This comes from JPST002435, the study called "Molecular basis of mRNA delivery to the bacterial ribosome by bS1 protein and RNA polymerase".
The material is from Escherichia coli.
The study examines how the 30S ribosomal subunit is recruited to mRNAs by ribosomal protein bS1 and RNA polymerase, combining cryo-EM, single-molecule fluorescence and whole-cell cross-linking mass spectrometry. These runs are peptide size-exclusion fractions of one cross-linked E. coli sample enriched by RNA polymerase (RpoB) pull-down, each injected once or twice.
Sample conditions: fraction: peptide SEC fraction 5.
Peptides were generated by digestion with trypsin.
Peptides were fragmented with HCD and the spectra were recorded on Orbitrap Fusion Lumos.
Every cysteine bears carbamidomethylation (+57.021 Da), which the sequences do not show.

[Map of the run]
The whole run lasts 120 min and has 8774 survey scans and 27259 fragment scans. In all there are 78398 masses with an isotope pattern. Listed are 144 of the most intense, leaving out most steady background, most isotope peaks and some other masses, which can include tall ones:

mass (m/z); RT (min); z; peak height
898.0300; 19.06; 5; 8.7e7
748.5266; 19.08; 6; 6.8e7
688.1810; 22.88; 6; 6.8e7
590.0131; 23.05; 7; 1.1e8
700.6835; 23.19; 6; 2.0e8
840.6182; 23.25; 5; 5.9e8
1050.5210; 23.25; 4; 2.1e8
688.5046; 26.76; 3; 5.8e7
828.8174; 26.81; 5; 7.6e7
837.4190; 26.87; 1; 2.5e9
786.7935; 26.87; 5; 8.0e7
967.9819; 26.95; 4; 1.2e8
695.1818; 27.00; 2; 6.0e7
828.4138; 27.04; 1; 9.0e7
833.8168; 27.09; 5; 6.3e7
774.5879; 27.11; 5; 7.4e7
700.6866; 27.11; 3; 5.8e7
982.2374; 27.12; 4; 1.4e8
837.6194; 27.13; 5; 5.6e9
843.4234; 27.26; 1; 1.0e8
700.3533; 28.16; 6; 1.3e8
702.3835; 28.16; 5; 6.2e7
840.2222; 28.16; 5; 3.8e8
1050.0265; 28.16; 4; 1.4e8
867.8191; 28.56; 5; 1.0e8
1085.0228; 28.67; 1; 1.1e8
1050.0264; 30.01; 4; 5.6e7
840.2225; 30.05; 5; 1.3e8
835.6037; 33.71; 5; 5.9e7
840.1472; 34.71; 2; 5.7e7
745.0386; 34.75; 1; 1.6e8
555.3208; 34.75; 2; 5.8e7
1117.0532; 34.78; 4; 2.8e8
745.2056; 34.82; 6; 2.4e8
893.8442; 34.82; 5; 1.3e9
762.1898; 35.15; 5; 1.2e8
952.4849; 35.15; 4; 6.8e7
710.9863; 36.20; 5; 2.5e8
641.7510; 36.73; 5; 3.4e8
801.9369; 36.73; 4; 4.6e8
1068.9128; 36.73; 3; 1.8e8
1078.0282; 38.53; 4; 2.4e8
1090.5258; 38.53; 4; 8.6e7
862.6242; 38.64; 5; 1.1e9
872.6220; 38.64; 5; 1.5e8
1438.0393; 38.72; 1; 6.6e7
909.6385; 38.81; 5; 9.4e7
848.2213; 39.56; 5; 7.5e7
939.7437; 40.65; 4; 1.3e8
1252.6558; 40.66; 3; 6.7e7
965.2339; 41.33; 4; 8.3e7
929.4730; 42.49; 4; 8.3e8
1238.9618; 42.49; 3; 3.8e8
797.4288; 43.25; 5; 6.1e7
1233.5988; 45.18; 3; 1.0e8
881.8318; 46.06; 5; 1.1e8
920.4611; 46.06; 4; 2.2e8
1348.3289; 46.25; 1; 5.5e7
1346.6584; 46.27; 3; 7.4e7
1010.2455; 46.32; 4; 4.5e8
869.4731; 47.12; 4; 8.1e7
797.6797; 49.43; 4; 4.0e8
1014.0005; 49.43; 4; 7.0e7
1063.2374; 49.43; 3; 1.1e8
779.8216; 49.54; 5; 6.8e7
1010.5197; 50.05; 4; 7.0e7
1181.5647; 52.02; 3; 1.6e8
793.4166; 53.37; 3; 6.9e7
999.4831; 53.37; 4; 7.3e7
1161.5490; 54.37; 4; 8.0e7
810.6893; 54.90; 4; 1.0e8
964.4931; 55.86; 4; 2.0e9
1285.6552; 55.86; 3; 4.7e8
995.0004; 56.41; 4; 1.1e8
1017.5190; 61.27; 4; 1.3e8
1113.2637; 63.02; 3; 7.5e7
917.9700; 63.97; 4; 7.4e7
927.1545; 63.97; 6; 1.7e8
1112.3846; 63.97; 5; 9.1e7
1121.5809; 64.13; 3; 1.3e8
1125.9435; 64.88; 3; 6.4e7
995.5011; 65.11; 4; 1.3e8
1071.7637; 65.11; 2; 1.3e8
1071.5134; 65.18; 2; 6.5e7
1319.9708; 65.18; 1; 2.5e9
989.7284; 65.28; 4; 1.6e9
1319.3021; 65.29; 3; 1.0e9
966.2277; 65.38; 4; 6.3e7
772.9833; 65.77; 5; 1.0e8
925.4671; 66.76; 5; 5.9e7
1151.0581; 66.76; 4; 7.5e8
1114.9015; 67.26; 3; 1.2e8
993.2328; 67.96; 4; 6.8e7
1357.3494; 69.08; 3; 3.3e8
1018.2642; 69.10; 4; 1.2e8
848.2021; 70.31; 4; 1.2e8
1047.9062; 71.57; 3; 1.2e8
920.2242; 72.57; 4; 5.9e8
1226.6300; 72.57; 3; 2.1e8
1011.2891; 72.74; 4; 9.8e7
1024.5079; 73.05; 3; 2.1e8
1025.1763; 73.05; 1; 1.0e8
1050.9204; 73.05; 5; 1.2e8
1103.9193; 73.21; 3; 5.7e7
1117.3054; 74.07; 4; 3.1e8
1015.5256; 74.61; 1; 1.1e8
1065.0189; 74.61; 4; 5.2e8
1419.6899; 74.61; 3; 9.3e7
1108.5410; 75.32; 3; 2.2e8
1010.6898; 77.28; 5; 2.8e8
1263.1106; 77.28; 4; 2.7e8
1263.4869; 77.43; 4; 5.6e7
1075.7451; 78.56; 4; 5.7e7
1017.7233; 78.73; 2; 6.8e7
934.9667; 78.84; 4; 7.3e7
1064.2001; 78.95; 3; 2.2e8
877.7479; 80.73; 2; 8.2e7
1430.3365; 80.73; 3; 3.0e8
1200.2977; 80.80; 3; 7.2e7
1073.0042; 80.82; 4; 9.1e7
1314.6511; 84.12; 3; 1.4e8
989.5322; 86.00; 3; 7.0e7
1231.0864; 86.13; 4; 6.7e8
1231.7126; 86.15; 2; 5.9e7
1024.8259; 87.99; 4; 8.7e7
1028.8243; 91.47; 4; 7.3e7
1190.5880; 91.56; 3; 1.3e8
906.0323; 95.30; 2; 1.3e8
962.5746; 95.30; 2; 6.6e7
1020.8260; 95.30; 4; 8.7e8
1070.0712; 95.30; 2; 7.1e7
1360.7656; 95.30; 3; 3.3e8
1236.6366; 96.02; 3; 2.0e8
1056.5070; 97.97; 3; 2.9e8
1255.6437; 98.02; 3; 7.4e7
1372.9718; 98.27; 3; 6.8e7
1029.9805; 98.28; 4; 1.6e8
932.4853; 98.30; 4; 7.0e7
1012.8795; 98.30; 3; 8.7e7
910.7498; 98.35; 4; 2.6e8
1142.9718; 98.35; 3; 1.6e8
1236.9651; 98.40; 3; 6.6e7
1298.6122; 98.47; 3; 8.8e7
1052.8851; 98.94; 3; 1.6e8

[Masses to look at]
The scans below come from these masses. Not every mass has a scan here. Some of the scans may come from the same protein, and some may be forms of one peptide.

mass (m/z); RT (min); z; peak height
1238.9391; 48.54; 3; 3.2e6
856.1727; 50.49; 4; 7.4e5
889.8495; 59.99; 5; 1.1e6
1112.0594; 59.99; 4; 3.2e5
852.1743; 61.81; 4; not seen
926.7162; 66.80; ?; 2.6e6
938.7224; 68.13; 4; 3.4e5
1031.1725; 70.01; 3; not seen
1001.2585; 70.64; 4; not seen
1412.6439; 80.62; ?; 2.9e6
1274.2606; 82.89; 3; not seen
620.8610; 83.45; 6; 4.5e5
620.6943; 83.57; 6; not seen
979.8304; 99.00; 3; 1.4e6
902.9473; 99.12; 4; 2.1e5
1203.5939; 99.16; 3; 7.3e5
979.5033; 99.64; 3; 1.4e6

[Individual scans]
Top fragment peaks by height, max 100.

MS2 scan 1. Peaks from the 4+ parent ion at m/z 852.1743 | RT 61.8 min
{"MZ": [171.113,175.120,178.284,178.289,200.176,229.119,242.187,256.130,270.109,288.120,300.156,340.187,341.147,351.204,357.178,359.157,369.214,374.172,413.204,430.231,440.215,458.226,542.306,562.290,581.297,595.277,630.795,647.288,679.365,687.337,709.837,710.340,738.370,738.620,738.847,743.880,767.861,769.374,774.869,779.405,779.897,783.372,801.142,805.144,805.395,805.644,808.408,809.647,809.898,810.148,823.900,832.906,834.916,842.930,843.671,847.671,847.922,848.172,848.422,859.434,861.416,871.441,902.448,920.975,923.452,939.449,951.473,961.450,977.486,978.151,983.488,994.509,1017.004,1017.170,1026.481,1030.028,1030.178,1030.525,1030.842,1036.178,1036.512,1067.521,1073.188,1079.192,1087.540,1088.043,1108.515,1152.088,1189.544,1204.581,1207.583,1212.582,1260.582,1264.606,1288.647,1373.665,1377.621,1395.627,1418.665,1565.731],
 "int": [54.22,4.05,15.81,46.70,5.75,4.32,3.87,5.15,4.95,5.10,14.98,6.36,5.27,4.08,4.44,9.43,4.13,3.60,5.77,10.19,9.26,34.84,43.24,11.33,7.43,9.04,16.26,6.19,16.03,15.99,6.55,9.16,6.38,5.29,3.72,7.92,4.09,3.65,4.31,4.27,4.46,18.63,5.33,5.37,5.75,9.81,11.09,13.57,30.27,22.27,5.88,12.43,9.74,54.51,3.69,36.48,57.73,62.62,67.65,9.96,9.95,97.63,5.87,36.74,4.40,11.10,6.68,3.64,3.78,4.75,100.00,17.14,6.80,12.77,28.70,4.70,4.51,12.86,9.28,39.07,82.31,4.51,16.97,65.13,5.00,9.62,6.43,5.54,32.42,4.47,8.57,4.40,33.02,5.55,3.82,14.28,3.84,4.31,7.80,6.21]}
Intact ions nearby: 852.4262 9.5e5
Assignments: 171.113 b2, 175.120 y1, 229.119 int VE, 242.187 int LK, 256.130 int GTP, 270.109 int EGT-H2O, 288.120 int EGT, 300.156 b3, 340.187 y7^2, 357.178 b4, 369.214 int GPTL, 374.172 int PFE, 430.231 a5, 440.215 b5-H2O, 458.226 b5, 542.306 y6, 562.290 y16^3, 581.297 y17^3, 595.277 y11^2, 630.795 y12^2, 647.288 int PFECL, 679.365 y7, 687.337 y13^2, 709.837 b13^2, 710.340 b13^2 M+1, 743.880 y14^2, 783.372 b14^2, 808.408 y8, 809.647 y30^4, 809.898 y30^4 M+1, 810.148 y30^4 M+2, 823.900 b15-H2O^2, 832.906 b15^2, 842.930 y16^2, 847.671 p-H2O^4, 847.922 p-NH3^4, 848.172 p-NH3^4 M+1, 848.422 p-NH3^4 M+2, 861.416 b16^2, 871.441 y17^2, 920.975 y18^2, 939.449 y9, 983.488 y27^3, 994.509 y19^2, 1017.004 b19^2, 1017.170 y28^3, 1026.481 y10, 1030.028 y20^2, 1036.178 y29^3, 1036.512 y29^3 M+1, 1079.192 y30^3, 1087.540 y21^2, 1088.043 y21^2 M+1, 1189.544 y11, 1260.582 y12, 1373.665 y13, 1418.665 b13, 1565.731 b14
Interpretation: AVEGTPFECLKDAFVGPTLIAYSMEHPGAAAR
Estimated confidence: 99%

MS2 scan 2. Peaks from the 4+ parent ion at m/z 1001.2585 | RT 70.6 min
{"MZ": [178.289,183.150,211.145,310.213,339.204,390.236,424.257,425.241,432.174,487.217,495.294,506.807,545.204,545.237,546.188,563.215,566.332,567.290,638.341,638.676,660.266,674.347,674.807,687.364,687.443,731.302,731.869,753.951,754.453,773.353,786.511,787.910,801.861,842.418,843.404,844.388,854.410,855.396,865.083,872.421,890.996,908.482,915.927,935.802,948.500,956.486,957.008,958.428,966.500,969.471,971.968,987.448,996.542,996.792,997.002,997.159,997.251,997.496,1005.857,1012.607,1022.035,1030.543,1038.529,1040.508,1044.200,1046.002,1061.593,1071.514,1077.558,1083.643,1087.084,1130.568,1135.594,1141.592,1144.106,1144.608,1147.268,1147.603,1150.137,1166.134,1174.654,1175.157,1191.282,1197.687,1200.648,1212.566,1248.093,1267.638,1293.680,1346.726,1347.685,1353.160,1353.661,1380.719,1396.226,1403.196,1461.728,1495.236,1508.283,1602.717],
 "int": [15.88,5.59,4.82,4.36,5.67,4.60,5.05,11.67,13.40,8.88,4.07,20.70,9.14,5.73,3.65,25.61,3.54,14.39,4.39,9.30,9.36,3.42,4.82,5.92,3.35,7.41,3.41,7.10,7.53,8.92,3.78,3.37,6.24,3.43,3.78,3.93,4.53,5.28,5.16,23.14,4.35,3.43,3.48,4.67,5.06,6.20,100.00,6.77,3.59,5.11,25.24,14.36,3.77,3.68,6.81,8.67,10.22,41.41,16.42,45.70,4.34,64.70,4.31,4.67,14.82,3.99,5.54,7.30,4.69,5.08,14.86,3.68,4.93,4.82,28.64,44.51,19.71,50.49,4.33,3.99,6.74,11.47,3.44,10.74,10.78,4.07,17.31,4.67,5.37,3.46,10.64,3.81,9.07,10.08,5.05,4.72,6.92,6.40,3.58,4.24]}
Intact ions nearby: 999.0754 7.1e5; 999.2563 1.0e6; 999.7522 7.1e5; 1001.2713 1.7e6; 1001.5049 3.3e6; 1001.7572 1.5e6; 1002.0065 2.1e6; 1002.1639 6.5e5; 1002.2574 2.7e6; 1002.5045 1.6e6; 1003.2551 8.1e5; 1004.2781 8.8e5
Assignments: 183.150 int PI-CO, 211.145 int PI, 310.213 int PIV, 339.204 int PLQ, 425.241 int PIVD, 432.174 b4, 545.204 b5-H2O, 545.237 int PQGFD, 546.188 b5-NH3, 563.215 b5, 566.332 int PLQIN, 567.290 y5, 638.341 y17^3, 638.676 y17^3 M+1, 660.266 b6, 674.347 y12^2, 687.364 y18^3, 773.353 b7, 787.910 y14^2, 854.410 b8-H2O, 855.396 b8-NH3, 872.421 b8, 908.482 y16^2, 948.500 y9-H2O, 957.008 y17^2, 966.500 y9, 987.448 b9, 997.002 p-NH3^4, 997.251 p-NH3^4 M+1, 997.496 p-NH3^4 M+2, 1005.857 y27^3, 1022.035 y18-NH3^2, 1030.543 y18^2, 1044.200 y28^3, 1087.084 y19^2, 1135.594 y20-NH3^2, 1144.106 y20^2, 1144.608 y20^2 M+1, 1147.268 y31^3, 1147.603 y31^3 M+1, 1200.648 y21^2, 1212.566 b11, 1293.680 y23^2, 1347.685 y12, 1461.728 y13, 1508.283 y27^2, 1602.717 b15
Interpretation: TTNDMPIVDPQGFDALNLFPLQINPHFTNALPEGHK
Estimated confidence: 99%
Another precursor seems to contribute: LTAGEMQGGCFTISSIGGLGTTHFAPIVNAPEVAILGVSK, charge 4, m/z 1001.02; its peaks: 390.236 y4, 687.443 y7, 786.511 y8, 1012.607 y10, 1083.643 y11, 1197.687 y12

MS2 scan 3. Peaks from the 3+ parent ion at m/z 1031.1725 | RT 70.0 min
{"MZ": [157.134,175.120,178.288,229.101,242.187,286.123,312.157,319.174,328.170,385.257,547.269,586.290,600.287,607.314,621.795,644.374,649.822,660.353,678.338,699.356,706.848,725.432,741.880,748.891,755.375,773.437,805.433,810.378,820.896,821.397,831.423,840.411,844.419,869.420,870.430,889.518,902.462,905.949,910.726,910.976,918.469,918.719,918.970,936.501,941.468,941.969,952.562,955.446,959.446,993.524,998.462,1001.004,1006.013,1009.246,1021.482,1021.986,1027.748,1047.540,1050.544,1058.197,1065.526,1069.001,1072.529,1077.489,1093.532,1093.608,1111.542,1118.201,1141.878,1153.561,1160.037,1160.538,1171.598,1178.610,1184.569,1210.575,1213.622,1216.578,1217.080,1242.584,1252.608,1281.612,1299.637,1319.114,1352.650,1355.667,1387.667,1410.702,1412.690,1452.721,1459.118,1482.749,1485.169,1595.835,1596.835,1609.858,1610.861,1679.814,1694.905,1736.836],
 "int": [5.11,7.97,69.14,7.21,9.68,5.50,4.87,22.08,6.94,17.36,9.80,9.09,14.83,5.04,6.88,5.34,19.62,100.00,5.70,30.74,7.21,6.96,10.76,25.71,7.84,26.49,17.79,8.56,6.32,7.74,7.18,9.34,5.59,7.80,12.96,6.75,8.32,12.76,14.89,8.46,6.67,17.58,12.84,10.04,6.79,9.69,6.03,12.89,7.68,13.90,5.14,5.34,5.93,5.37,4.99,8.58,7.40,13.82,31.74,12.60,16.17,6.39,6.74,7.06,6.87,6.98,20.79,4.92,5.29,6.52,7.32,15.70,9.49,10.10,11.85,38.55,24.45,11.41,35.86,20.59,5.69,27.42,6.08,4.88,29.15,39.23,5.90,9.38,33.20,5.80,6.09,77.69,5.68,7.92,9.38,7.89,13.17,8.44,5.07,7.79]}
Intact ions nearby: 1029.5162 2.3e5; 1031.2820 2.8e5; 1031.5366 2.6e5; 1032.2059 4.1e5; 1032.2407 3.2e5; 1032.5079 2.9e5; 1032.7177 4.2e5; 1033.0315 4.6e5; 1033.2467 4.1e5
Assignments: 175.120 y1, 229.101 int PM, 286.123 int GPM, 319.174 y3, 328.170 int PMV, 547.269 b12-H2O^2, 621.795 b13^2, 660.353 y6, 678.338 b14^2, 706.848 b15^2, 755.375 b16^2, 773.437 y7, 810.378 b9, 820.896 b17^2, 821.397 b17^2 M+1, 840.411 y16^2, 870.430 b18^2, 905.949 b19^2, 936.501 y8, 941.468 b20^2, 941.969 b20^2 M+1, 993.524 y9, 998.462 b11, 1021.482 b21^2, 1021.986 b21^2 M+1, 1050.544 y10, 1093.532 b12-H2O, 1111.542 b12, 1160.037 b24^2, 1160.538 b24^2 M+1, 1210.575 y11, 1216.578 b25^2, 1242.584 b13, 1281.612 y12, 1352.650 y13, 1355.667 b14, 1412.690 b15, 1679.814 y16, 1736.836 y17
Interpretation: HSTGGVGDVTSLMLGPMVAACGGYIPMISGR
Estimated confidence: 99%

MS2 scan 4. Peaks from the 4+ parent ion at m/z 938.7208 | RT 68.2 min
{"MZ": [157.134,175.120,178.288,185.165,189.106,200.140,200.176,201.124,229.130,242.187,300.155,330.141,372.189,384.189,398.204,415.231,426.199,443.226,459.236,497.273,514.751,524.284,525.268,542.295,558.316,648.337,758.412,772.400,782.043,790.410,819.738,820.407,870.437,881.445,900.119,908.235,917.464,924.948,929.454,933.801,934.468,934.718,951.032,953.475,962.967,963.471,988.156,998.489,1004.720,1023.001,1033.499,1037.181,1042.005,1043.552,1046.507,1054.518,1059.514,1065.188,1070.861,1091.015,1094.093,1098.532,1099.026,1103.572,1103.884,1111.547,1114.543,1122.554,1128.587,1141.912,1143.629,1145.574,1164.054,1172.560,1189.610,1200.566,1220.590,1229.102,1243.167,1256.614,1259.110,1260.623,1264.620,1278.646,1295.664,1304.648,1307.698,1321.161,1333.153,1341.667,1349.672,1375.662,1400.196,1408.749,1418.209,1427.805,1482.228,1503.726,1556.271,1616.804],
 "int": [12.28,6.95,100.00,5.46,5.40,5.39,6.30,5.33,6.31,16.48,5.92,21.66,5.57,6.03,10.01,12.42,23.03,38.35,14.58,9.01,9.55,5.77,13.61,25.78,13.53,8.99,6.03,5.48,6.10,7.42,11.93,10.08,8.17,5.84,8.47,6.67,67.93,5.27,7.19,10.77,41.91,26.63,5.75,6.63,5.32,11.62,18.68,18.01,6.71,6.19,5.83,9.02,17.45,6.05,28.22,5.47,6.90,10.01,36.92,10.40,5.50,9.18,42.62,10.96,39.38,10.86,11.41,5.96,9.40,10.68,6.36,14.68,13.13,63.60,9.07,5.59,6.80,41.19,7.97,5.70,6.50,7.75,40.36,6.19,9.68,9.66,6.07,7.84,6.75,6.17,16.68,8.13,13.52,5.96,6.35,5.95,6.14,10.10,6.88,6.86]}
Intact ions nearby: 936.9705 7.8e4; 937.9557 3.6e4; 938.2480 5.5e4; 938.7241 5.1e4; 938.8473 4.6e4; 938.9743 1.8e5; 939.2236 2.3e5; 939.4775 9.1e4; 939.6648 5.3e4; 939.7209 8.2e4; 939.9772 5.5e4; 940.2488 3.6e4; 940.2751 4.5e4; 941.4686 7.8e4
Assignments: 175.120 y1, 201.124 int VT, 330.141 b4, 372.189 int SGNI, 415.231 a5, 426.199 b5-NH3, 443.226 b5, 459.236 y7^2, 514.751 y8-H2O^2, 524.284 b6-H2O, 525.268 b6-NH3, 542.295 b6, 558.316 y4, 772.400 b8-H2O, 782.043 y20^3, 790.410 b8, 819.738 y21^3, 820.407 y6, 900.119 y24^3, 917.464 y7, 933.801 y25^3, 934.468 p-NH3^4, 934.718 p-NH3^4 M+1, 953.475 b9, 962.967 y16^2, 963.471 y16^2 M+1, 988.156 y26^3, 998.489 y17^2, 1033.499 y18-NH3^2, 1037.181 y27^3, 1042.005 y18^2, 1046.507 y8, 1054.518 b10, 1070.861 y28^3, 1099.026 y19^2, 1103.884 y29^3, 1111.547 b11, 1145.574 y9, 1164.054 y20-NH3^2, 1172.560 y20^2, 1220.590 y21-NH3^2, 1229.102 y21^2, 1256.614 y10-H2O, 1264.620 y22^2, 1278.646 b13-NH3, 1295.664 b13, 1321.161 y23^2, 1349.672 y24^2, 1375.662 y11, 1400.196 y25^2, 1408.749 b14, 1418.209 b27^2, 1503.726 y12, 1616.804 y13
Interpretation: ASGNIVTFYTGLALFNSANGHLQTEVEPFDVHFR
Estimated confidence: 99%

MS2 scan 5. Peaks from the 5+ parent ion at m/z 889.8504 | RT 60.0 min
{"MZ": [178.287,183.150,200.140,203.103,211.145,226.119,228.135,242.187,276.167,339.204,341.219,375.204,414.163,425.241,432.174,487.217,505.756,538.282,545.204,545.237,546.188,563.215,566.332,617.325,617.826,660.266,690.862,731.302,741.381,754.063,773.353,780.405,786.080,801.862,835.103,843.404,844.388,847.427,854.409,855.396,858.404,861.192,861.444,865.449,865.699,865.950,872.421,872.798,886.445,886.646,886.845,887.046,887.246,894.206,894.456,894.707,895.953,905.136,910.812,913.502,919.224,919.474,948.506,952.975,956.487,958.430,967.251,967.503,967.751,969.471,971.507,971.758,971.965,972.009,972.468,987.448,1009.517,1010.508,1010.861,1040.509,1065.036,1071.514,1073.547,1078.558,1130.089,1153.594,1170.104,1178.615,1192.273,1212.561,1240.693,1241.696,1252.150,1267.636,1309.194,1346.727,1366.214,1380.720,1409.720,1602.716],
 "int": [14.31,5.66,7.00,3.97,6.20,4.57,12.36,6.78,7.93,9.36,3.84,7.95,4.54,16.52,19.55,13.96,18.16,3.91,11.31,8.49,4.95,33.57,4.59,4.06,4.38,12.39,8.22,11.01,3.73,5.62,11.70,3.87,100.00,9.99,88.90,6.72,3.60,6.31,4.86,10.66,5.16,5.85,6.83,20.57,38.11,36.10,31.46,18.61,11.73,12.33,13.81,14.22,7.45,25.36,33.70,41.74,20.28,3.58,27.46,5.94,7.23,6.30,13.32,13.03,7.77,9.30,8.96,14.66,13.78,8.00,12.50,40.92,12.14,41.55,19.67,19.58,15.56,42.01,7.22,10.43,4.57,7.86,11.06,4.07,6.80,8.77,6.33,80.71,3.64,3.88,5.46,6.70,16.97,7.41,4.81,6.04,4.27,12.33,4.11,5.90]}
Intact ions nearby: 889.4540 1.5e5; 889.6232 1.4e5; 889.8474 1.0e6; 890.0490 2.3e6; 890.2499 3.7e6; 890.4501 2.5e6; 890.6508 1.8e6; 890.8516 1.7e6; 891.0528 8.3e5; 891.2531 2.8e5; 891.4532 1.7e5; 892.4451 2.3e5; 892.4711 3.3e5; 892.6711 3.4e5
Against scan 2, the neutral mass is about 443.21 Da heavier. Recurring here: that scan's b4, b5, b6, b7, b8, b9, b11 and b15. Shifted by that mass, divided by the ion's charge: that scan's y5 to 1010.508 (y9 here), y9 to 1409.720 (y13 here), y12^2 to 895.953 (y16^2 here), y14^2 to 1009.517 (y18^2 here), y16^2 to 1130.089 (y20^2 here).
Assignments: 183.150 int PI-CO, 200.140 int LN-CO, 203.103 b2, 211.145 int PI, 226.119 int PQ, 228.135 int LN, 276.167 y2, 339.204 int PLQ, 341.219 int LNL, 375.204 y10^3, 414.163 b4-H2O, 425.241 int PIVD, 432.174 b4, 505.756 y9^2, 545.204 b5-H2O, 545.237 int PQGFD, 546.188 b5-NH3, 563.215 b5, 566.332 int PLQIN, 660.266 b6, 773.353 b7, 786.080 y21^3, 835.103 y22^3, 847.427 y15^2, 854.409 b8-H2O, 855.396 b8-NH3, 872.421 b8, 872.798 y23^3, 886.445 p-NH3^5, 886.646 p-NH3^5 M+1, 886.845 p-NH3^5 M+2, 887.046 p-NH3^5 M+3, 895.953 y16^2, 910.812 y24^3, 948.506 y25^3, 952.975 y17^2, 987.448 b9, 1009.517 y18^2, 1010.508 y9, 1065.036 y19-NH3^2, 1073.547 y19^2, 1078.558 y29^3, 1130.089 y20^2, 1153.594 y31^3, 1170.104 y21-NH3^2, 1178.615 y21^2, 1212.561 b11, 1252.150 y22^2, 1409.720 y13, 1602.716 b15
Interpretation: TTNDMPIVDPQGFDALNLFPLQINPHFTNALPEGHKGETR
Estimated confidence: 99%

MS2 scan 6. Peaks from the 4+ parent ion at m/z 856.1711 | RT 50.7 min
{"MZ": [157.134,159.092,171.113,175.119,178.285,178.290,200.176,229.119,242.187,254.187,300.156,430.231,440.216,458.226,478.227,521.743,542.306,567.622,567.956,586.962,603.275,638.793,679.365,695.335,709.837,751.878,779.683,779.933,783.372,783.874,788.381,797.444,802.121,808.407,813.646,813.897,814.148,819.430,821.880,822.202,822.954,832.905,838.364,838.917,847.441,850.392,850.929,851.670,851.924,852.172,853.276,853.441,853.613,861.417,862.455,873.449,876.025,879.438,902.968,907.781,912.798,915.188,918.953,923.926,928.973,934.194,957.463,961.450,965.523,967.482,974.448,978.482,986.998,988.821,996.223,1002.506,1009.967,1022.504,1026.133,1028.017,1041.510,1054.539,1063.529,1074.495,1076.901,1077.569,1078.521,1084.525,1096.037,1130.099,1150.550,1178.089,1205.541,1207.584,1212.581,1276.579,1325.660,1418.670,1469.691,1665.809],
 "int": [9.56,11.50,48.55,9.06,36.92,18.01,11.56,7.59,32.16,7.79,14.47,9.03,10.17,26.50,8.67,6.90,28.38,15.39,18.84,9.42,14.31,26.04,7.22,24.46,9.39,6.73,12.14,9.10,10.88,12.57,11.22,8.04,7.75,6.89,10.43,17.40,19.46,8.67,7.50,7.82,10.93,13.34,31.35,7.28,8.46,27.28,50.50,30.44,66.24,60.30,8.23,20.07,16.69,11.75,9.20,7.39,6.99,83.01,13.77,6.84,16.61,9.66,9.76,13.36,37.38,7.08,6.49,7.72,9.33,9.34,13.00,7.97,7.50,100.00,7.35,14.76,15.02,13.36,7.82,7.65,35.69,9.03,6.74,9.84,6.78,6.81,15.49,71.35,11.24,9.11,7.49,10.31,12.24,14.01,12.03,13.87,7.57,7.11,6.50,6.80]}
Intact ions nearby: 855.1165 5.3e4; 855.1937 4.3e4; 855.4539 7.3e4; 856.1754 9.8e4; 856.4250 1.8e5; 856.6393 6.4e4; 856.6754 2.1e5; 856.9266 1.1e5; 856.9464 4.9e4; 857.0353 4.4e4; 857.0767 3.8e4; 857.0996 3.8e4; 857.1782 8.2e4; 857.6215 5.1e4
Against scan 1, the neutral mass is about 15.99 Da heavier. Recurring here: scan 1's b13^2, b14^2, b15^2, b16^2, y1, y6, y7 and y8. Shifted by that mass, divided by the ion's charge: that scan's y11 to 1205.541, y11^2 to 603.275, y12 to 1276.579, y12^2 to 638.793, y13^2 to 695.335.
Assignments: 171.113 b2, 175.119 y1, 229.119 int VE, 242.187 int LK, 300.156 b3, 430.231 a5, 440.216 b5-H2O, 458.226 b5, 478.227 y9^2, 521.743 y10^2, 542.306 y6, 567.622 y16^3, 567.956 y16^3 M+1, 603.275 y11^2, 638.793 y12^2, 679.365 y7, 695.335 y13^2, 709.837 b13^2, 751.878 y14^2, 783.372 b14^2, 783.874 b14^2 M+1, 808.407 y8, 813.646 y30^4, 813.897 y30^4 M+1, 814.148 y30^4 M+2, 832.905 b15^2, 847.441 y17-CH4SO^2, 850.929 y16^2, 851.670 p-H2O^4, 851.924 p-NH3^4, 852.172 p-NH3^4 M+1, 861.417 b16^2, 879.438 y17^2, 928.973 y18^2, 978.482 y10-CH4SO, 988.821 y27^3, 1002.506 y19^2, 1022.504 y28^3, 1041.510 y29^3, 1084.525 y30^3, 1205.541 y11, 1212.581 y12-CH4SO, 1276.579 y12, 1325.660 y13-CH4SO, 1418.670 b13
Interpretation: AVEGTPFECLKDAFVGPTLIAYSM(ox)EHPGAAAR
Estimated confidence: 99%

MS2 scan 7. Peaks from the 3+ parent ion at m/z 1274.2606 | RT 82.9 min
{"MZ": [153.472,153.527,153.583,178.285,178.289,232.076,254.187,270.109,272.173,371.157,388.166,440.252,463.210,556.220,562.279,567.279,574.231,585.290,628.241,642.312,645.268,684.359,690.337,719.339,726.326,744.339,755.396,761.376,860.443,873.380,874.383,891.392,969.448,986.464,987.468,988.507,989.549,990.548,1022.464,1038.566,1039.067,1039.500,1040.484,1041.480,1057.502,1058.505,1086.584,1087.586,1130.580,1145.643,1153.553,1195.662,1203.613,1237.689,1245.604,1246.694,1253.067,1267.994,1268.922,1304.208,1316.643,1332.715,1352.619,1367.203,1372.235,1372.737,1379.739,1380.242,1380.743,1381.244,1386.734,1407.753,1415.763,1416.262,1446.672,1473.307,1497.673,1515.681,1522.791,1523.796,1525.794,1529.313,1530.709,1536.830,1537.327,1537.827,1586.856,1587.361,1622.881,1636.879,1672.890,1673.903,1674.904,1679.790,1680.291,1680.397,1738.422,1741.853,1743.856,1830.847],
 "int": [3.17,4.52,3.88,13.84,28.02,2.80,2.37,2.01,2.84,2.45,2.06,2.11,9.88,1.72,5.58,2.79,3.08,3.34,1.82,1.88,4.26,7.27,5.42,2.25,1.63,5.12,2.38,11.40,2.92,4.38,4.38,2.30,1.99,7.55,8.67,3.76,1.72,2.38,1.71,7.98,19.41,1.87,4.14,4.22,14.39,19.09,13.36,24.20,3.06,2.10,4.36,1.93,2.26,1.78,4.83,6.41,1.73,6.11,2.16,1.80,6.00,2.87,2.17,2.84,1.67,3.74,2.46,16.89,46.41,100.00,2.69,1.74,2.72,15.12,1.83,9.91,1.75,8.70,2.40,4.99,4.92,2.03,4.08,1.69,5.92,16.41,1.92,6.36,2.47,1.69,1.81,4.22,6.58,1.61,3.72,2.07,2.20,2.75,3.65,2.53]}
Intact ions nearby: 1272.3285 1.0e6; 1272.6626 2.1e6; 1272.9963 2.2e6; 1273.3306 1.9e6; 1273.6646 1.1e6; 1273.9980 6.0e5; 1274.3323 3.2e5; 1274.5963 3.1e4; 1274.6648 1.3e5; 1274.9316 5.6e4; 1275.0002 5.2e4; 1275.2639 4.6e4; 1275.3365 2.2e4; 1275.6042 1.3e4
Assignments: 463.210 y3, 562.279 y4, 690.337 y5, 719.339 b7, 761.376 y6, 860.443 y7, 987.468 y18-NH3^2, 988.507 y8, 1130.580 y10, 1153.553 y21^2, 1245.604 y11, 1316.643 y12, 1352.619 b12, 1497.673 b13-H2O, 1515.681 b13, 1830.847 b16
Interpretation: VTGFDQAFTQEQYPFATEVMDVADAAQVAQVCQR
Estimated confidence: 90%

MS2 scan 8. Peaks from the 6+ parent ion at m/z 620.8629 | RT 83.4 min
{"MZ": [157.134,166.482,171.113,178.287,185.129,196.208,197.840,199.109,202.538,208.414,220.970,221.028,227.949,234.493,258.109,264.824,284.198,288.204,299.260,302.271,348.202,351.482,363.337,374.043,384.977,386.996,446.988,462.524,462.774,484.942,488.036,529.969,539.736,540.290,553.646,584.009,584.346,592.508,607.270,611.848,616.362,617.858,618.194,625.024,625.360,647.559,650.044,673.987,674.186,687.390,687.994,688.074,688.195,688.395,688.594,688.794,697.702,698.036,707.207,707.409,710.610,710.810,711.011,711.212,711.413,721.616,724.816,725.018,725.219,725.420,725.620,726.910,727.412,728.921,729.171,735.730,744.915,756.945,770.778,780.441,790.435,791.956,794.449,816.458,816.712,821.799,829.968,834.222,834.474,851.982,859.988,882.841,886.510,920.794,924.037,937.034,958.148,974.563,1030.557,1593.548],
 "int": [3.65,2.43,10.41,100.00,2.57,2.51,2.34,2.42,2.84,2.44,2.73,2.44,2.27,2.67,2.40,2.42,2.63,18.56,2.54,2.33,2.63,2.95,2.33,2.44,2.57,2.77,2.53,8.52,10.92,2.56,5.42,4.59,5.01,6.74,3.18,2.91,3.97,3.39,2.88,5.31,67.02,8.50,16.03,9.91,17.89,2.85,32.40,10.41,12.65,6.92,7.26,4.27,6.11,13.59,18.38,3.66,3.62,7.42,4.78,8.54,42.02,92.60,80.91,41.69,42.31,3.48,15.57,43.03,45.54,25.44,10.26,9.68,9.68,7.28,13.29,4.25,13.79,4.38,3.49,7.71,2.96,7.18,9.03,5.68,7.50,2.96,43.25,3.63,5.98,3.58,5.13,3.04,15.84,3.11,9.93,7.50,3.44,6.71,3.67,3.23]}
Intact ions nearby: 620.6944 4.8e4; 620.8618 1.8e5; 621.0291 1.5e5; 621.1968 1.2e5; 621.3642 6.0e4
Assignments: 171.113 b2, 258.109 int ADA, 284.198 b3, 288.204 y2, 348.202 int HLP, 484.942 y12^3, 529.969 b15^3, 540.290 y4, 553.646 b16^3, 584.009 y15^3, 584.346 y15^3 M+1, 616.362 y16^3, 617.858 p-NH3^6, 625.024 b18^3, 625.360 b18^3 M+1, 650.044 y17^3, 711.413 y19^3, 726.910 y12^2, 727.412 y12^2 M+1, 790.435 y6, 794.449 b15^2, 829.968 b16^2, 886.510 b17^2, 924.037 y16^2, 937.034 b18^2, 974.563 y8
Interpretation: VALATTHLPLRDIADAITPALLHEVIAILHHDLR at M+1
Estimated confidence: 90%

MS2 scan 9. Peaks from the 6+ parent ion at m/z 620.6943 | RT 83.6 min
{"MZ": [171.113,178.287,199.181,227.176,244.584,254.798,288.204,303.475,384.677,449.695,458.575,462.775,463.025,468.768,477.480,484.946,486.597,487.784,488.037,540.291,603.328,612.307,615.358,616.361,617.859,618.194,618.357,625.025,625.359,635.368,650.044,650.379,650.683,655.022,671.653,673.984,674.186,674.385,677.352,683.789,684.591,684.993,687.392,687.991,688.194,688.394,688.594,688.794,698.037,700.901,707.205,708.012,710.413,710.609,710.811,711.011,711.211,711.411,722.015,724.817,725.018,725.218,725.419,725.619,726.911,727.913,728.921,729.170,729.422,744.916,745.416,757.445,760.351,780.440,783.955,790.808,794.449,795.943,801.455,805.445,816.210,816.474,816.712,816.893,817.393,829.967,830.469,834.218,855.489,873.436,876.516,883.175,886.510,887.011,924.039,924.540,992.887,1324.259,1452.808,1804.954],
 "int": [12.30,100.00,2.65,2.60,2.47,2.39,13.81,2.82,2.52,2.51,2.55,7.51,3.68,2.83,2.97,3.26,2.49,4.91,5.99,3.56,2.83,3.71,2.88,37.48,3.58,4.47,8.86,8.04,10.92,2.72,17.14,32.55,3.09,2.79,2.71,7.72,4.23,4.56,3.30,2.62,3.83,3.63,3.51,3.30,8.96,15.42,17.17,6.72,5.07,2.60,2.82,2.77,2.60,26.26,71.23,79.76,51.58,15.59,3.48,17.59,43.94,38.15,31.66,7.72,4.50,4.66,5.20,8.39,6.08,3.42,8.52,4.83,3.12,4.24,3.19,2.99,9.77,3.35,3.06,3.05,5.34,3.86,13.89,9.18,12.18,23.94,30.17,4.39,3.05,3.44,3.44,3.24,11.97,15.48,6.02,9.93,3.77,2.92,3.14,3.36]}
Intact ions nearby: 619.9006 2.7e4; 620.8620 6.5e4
Assignments: 171.113 b2, 288.204 y2, 484.946 y12^3, 487.784 y8^2, 540.291 y4, 616.361 y16^3, 617.859 p-NH3^6, 625.025 b18^3, 625.359 b18^3 M+1, 650.044 y17^3, 650.379 y17^3 M+1, 677.352 y5, 726.911 y12^2, 794.449 b15^2, 829.967 b16^2, 830.469 b16^2 M+1, 886.510 b17^2, 887.011 b17^2 M+1, 924.039 y16^2, 924.540 y16^2 M+1, 1452.808 y12
Interpretation: VALATTHLPLRDIADAITPALLHEVIAILHHDLR
Estimated confidence: 90%

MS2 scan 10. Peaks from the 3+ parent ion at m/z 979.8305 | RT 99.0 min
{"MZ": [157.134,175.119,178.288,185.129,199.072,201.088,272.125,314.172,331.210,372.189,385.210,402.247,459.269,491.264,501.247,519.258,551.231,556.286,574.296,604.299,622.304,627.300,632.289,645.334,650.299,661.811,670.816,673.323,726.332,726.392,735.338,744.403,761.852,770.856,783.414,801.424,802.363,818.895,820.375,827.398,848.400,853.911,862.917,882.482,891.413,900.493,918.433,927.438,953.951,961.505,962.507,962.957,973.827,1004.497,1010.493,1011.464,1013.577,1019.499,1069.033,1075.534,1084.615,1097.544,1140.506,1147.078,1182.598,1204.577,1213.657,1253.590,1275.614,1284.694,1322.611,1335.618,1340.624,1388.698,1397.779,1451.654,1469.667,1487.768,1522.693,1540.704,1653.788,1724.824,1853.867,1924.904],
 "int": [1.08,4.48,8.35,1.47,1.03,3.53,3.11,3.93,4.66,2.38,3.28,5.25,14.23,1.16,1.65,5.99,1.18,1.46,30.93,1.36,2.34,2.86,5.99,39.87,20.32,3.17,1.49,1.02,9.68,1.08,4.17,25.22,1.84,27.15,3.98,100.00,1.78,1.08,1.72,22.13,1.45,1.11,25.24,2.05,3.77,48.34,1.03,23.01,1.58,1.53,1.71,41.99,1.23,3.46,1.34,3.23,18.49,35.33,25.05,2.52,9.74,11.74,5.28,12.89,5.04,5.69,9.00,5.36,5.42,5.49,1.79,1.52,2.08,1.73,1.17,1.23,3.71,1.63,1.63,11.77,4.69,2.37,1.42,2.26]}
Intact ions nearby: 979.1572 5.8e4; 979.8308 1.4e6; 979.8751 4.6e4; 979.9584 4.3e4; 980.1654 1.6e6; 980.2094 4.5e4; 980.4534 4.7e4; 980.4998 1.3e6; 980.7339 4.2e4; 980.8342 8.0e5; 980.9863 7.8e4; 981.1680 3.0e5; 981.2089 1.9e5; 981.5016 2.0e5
Assignments: 157.134 int AL-CO, 175.119 y1, 185.129 int AL, 201.088 int EA, 272.125 int AEA, 314.172 int EAL, 331.210 y3, 372.189 b5, 385.210 int EALA, 402.247 y4, 459.269 y5, 491.264 a6, 501.247 b6-H2O, 519.258 b6, 574.296 y6, 604.299 int PTYEL, 622.304 a7, 632.289 b7-H2O, 645.334 y7, 650.299 b7, 726.392 y16-NH3^2, 744.403 y8, 801.424 y9, 848.400 b9, 900.493 y10, 973.827 p-H2O^3, 1011.464 b10, 1013.577 y11, 1084.615 y12, 1140.506 b11, 1213.657 y13, 1253.590 b12, 1284.694 y14, 1322.611 b13-H2O, 1340.624 b13, 1397.779 y15, 1451.654 b14-H2O, 1469.667 b14, 1522.693 b15-H2O, 1540.704 b15, 1653.788 b16, 1724.824 b17, 1853.867 b18, 1924.904 b19
Interpretation: VGSGAFMPTYELSEALAEAIVGVAN(deam)GAGVR
Estimated confidence: 99%

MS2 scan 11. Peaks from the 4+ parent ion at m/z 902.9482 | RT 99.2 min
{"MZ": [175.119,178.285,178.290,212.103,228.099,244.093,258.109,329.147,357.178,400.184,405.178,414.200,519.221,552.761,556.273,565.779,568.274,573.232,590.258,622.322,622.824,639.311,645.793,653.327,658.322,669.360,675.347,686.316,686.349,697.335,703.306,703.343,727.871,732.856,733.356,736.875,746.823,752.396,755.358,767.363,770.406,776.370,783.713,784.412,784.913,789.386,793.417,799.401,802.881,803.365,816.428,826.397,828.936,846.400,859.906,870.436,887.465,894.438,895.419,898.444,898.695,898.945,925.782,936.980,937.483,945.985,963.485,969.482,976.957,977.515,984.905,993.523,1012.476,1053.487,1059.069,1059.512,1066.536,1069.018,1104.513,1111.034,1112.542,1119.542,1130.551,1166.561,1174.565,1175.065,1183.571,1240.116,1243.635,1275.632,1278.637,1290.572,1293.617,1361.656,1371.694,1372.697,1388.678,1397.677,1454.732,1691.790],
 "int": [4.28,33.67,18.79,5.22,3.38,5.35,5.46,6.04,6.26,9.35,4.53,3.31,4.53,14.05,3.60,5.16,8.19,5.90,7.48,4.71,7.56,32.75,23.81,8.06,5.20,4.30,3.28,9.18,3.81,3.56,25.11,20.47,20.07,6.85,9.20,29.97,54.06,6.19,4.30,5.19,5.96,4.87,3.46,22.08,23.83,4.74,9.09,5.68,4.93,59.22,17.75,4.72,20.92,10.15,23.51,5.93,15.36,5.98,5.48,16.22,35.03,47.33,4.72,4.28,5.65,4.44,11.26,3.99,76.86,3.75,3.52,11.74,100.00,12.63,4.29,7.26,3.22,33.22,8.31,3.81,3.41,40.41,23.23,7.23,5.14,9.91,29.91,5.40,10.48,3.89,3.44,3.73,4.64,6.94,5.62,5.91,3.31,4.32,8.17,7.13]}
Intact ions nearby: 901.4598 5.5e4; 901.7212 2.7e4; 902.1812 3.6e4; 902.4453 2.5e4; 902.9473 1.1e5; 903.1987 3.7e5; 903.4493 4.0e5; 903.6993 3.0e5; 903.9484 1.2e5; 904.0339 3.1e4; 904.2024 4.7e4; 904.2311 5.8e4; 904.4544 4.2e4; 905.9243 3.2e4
Assignments: 175.119 y1, 244.093 int AGD, 258.109 int GEA, 357.178 int LAGD, 405.178 b4, 519.221 b5, 552.761 y9^2, 573.232 b6-NH3, 590.258 b6, 645.793 y11^2, 675.347 a7, 686.316 b7-NH3, 703.306 y12^2, 703.343 b7, 746.823 y13^2, 789.386 y21^3, 799.401 b8-NH3, 803.365 y14^2, 816.428 b8, 859.906 y15^2, 870.436 b9-NH3, 887.465 b9, 898.444 p-H2O^4, 898.695 p-NH3^4, 898.945 p-NH3^4 M+1, 969.482 y27^3, 976.957 y17^2, 1012.476 y18^2, 1059.512 b11, 1069.018 y19^2, 1104.513 y9, 1111.034 y20-NH3^2, 1112.542 b12-H2O, 1119.542 y20^2, 1130.551 b12, 1174.565 y21-H2O^2, 1175.065 y21-NH3^2, 1183.571 y21^2, 1240.116 y22^2, 1243.635 b13, 1275.632 y23^2, 1290.572 y11, 1361.656 y25^2, 1371.694 b14, 1372.697 b14 M+1, 1454.732 b15-H2O
Interpretation: FGEANAILAGDALQTLAFSILSDADMPEVSDRDR
Estimated confidence: 99%

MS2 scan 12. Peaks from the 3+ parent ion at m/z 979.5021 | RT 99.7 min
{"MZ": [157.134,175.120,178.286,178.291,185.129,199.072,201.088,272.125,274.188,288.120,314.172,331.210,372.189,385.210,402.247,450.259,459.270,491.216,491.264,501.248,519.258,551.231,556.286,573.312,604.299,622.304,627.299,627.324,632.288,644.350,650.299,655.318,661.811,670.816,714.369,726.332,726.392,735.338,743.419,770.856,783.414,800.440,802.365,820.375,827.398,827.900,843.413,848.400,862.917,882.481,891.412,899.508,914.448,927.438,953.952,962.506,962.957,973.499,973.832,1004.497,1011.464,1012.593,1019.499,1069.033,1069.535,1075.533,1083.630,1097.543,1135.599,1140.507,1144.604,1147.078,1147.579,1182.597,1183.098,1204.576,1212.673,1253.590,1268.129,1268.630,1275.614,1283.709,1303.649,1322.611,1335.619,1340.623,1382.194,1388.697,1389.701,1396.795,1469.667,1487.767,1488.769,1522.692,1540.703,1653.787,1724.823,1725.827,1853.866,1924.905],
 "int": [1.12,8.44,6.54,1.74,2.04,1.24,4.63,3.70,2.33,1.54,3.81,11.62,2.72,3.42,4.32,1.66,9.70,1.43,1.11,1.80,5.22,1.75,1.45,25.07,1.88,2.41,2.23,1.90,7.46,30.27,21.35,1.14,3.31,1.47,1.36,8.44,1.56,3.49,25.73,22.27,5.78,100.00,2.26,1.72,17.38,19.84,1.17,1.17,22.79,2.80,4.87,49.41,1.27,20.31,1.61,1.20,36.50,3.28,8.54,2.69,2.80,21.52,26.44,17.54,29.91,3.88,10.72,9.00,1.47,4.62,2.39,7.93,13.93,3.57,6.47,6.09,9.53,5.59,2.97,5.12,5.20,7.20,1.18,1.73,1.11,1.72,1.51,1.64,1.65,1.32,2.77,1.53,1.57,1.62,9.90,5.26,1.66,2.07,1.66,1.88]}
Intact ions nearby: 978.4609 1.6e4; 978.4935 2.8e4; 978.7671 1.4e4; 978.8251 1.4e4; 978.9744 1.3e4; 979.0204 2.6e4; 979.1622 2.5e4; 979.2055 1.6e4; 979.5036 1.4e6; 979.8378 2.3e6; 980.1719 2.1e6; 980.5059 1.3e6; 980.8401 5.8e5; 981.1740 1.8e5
Relative to scan 10, this peptide measures about 0.99 Da lighter. The peaks in common include scan 10's b16, b17, b18, b19, y1, y3, y4 and y5. Moved by the same mass: that scan's y6 to 573.312, y7 to 644.350, y8 to 743.419, y9 to 800.440, y10 to 899.508.
Assignments: 157.134 int AL-CO, 175.120 y1, 185.129 int AL, 201.088 int EA, 272.125 int AEA, 274.188 y2, 288.120 int SEA, 314.172 int EAL, 331.210 y3, 372.189 b5, 385.210 int EALA, 402.247 y4, 450.259 y10^2, 459.270 y5, 491.216 int PTYE, 491.264 a6, 501.248 b6-H2O, 519.258 b6, 556.286 y6-NH3, 573.312 y6, 604.299 int PTYEL, 622.304 a7, 627.324 y7-NH3, 632.288 b7-H2O, 644.350 y7, 650.299 b7, 726.392 y8-NH3, 743.419 y8, 783.414 y9-NH3, 800.440 y9, 848.400 b9, 882.481 y10-NH3, 899.508 y10, 973.499 p-H2O^3, 973.832 p-NH3^3, 1011.464 b10, 1012.593 y11, 1083.630 y12, 1135.599 y23-NH3^2, 1140.507 b11, 1212.673 y13, 1253.590 b12, 1283.709 y14, 1322.611 b13-H2O, 1340.623 b13, 1382.194 y28-NH3^2, 1396.795 y15, 1469.667 b14, 1522.692 b15-H2O, 1540.703 b15, 1653.787 b16, 1724.823 b17, 1725.827 b17 M+1, 1853.866 b18, 1924.905 b19
Interpretation: VGSGAFMPTYELSEALAEAIVGVANGAGVR
Estimated confidence: 99%

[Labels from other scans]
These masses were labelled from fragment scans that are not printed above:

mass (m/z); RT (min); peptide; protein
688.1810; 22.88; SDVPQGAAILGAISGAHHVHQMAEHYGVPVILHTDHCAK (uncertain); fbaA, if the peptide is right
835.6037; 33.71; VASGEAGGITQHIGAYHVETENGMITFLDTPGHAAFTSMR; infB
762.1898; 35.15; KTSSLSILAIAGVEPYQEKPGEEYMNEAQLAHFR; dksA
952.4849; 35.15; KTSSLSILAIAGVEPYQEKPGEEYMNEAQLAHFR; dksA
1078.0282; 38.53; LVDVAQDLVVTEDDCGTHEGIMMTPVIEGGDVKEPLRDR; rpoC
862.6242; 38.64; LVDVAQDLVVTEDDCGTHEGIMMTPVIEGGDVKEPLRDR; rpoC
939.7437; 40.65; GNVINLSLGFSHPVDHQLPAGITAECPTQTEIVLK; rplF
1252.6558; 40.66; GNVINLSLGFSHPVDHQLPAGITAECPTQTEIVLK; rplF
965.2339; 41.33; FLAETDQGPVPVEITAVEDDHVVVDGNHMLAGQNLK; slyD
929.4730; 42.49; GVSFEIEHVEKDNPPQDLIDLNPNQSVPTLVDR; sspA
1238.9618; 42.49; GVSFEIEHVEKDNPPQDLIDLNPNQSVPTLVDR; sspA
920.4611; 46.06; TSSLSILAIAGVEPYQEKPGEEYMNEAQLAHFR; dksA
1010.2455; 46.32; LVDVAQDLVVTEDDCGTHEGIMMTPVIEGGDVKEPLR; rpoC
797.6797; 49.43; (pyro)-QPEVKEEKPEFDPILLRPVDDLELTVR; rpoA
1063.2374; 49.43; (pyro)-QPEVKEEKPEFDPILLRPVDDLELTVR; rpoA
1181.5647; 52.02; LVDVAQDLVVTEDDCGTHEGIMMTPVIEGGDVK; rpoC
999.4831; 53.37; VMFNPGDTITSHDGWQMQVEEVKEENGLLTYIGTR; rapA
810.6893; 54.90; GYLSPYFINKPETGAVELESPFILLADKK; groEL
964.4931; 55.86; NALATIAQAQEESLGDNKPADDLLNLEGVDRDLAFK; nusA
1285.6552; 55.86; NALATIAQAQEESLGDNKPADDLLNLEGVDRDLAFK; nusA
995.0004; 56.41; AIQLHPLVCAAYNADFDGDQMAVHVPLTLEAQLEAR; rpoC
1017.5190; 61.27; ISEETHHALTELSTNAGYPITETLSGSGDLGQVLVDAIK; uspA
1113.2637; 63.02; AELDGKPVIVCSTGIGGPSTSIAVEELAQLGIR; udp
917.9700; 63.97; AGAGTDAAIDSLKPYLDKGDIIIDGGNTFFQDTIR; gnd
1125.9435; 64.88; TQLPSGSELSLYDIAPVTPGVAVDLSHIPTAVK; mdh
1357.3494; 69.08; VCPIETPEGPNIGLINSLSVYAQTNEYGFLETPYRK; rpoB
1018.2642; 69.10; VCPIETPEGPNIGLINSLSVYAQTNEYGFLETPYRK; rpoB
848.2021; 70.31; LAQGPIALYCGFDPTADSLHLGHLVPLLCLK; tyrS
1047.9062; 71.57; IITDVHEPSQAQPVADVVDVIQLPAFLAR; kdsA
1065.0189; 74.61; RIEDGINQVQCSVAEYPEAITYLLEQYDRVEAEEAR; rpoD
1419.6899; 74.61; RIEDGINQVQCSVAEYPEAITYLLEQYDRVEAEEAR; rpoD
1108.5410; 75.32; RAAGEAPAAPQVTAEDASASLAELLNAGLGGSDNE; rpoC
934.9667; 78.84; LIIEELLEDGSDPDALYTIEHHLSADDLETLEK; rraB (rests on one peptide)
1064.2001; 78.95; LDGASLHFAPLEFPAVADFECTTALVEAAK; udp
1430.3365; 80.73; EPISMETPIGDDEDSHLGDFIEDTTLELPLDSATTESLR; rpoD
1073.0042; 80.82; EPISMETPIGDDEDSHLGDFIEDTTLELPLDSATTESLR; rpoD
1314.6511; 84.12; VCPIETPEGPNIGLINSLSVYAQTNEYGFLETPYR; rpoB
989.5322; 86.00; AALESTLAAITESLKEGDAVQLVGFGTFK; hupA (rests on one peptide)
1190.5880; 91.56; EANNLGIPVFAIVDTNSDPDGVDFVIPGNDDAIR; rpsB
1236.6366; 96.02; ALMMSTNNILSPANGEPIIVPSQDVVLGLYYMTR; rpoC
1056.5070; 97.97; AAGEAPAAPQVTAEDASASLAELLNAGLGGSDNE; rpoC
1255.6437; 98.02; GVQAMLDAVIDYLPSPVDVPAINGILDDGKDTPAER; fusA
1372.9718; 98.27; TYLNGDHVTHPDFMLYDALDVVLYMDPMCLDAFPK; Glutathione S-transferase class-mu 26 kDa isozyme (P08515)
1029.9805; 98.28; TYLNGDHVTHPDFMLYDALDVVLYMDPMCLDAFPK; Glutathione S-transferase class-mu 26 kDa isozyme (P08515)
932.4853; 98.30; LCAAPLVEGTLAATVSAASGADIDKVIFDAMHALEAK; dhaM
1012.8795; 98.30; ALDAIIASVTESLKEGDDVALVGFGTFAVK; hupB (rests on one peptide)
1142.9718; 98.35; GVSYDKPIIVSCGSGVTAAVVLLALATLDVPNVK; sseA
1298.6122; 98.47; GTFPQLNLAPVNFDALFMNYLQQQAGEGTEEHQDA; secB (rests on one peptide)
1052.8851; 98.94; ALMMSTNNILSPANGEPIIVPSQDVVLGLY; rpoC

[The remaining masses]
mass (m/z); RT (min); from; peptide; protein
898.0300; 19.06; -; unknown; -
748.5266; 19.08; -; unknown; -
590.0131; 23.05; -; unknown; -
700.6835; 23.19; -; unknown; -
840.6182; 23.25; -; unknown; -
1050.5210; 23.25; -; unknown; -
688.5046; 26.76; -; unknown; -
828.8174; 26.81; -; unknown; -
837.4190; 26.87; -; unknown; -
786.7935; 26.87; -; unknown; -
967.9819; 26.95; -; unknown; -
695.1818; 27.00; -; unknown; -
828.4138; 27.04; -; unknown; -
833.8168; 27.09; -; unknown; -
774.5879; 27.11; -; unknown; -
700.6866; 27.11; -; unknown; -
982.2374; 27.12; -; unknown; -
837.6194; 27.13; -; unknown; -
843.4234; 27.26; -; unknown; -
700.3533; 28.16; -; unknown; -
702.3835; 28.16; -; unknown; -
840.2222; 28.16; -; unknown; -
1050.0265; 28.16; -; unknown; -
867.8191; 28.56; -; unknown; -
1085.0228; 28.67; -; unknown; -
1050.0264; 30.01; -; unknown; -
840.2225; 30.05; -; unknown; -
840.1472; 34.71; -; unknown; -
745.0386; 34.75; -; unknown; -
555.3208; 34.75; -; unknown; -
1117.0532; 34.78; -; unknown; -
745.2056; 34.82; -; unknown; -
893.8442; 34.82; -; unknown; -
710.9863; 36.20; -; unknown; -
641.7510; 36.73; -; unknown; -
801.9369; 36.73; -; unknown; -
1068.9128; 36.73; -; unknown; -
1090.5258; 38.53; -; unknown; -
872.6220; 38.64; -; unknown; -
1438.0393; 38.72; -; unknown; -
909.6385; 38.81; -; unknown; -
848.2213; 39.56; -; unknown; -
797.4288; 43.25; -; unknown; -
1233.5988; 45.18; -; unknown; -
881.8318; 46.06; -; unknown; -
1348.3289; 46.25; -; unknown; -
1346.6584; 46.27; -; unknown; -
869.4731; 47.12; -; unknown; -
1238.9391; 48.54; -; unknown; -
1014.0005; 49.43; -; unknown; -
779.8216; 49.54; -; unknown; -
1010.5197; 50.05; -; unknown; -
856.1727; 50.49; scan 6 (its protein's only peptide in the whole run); AVEGTPFECLKDAFVGPTLIAYSM(ox)EHPGAAAR; rplJ (rests on one peptide)
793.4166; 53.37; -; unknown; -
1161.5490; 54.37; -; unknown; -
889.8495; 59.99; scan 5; TTNDMPIVDPQGFDALNLFPLQINPHFTNALPEGHKGETR; pepE
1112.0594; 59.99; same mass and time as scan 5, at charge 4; TTNDMPIVDPQGFDALNLFPLQINPHFTNALPEGHKGETR; pepE
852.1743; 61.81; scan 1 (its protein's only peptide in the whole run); AVEGTPFECLKDAFVGPTLIAYSMEHPGAAAR; rplJ (rests on one peptide)
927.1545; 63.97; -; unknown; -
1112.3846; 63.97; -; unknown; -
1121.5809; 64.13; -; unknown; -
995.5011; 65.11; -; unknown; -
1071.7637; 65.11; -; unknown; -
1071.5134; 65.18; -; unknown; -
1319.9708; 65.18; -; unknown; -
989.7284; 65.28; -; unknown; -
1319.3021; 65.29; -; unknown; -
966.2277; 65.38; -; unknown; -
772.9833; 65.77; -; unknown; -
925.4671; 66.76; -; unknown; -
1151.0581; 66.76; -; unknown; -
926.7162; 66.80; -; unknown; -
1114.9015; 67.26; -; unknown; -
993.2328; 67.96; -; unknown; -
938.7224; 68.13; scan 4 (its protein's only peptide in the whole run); ASGNIVTFYTGLALFNSANGHLQTEVEPFDVHFR; yceF (rests on one peptide)
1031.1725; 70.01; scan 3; HSTGGVGDVTSLMLGPMVAACGGYIPMISGR; deoA
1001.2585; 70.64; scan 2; TTNDMPIVDPQGFDALNLFPLQINPHFTNALPEGHK; pepE
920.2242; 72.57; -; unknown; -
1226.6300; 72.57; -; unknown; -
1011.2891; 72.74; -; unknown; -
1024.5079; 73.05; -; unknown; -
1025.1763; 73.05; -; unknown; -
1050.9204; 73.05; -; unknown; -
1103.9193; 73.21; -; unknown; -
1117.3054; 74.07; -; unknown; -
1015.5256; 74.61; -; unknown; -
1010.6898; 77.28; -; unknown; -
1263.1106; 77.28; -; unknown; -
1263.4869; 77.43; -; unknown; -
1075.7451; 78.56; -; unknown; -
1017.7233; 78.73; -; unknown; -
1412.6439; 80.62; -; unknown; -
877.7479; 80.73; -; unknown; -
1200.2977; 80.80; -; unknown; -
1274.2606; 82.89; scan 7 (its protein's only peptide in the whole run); VTGFDQAFTQEQYPFATEVMDVADAAQVAQVCQR; entA (rests on one peptide)
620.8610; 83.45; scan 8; VALATTHLPLRDIADAITPALLHEVIAILHHDLR at M+1; pdxA
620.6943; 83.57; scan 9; VALATTHLPLRDIADAITPALLHEVIAILHHDLR; pdxA
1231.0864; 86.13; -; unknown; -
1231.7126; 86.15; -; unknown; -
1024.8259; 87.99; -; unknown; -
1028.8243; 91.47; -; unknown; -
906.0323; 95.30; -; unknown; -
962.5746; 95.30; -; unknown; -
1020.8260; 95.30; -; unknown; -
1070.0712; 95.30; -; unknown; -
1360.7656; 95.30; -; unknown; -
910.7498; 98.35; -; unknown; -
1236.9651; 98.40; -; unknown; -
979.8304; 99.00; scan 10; VGSGAFMPTYELSEALAEAIVGVAN(deam)GAGVR; deoA
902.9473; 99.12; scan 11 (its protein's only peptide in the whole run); FGEANAILAGDALQTLAFSILSDADMPEVSDRDR; ispA (rests on one peptide)
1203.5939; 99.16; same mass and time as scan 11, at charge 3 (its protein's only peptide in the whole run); FGEANAILAGDALQTLAFSILSDADMPEVSDRDR; ispA (rests on one peptide)
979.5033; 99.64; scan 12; VGSGAFMPTYELSEALAEAIVGVANGAGVR; deoA

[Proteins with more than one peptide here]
- Scans 2 and 5: 2 peptides of Peptidase E (pepE, P0A7C7). These scans cover residues 132-171 of its 229 residues.
- Scans 3, 10 and 12: 2 peptides of Thymidine phosphorylase (deoA, Q8XB35). These scans cover residues 85-115 and 205-234 of its 440 residues.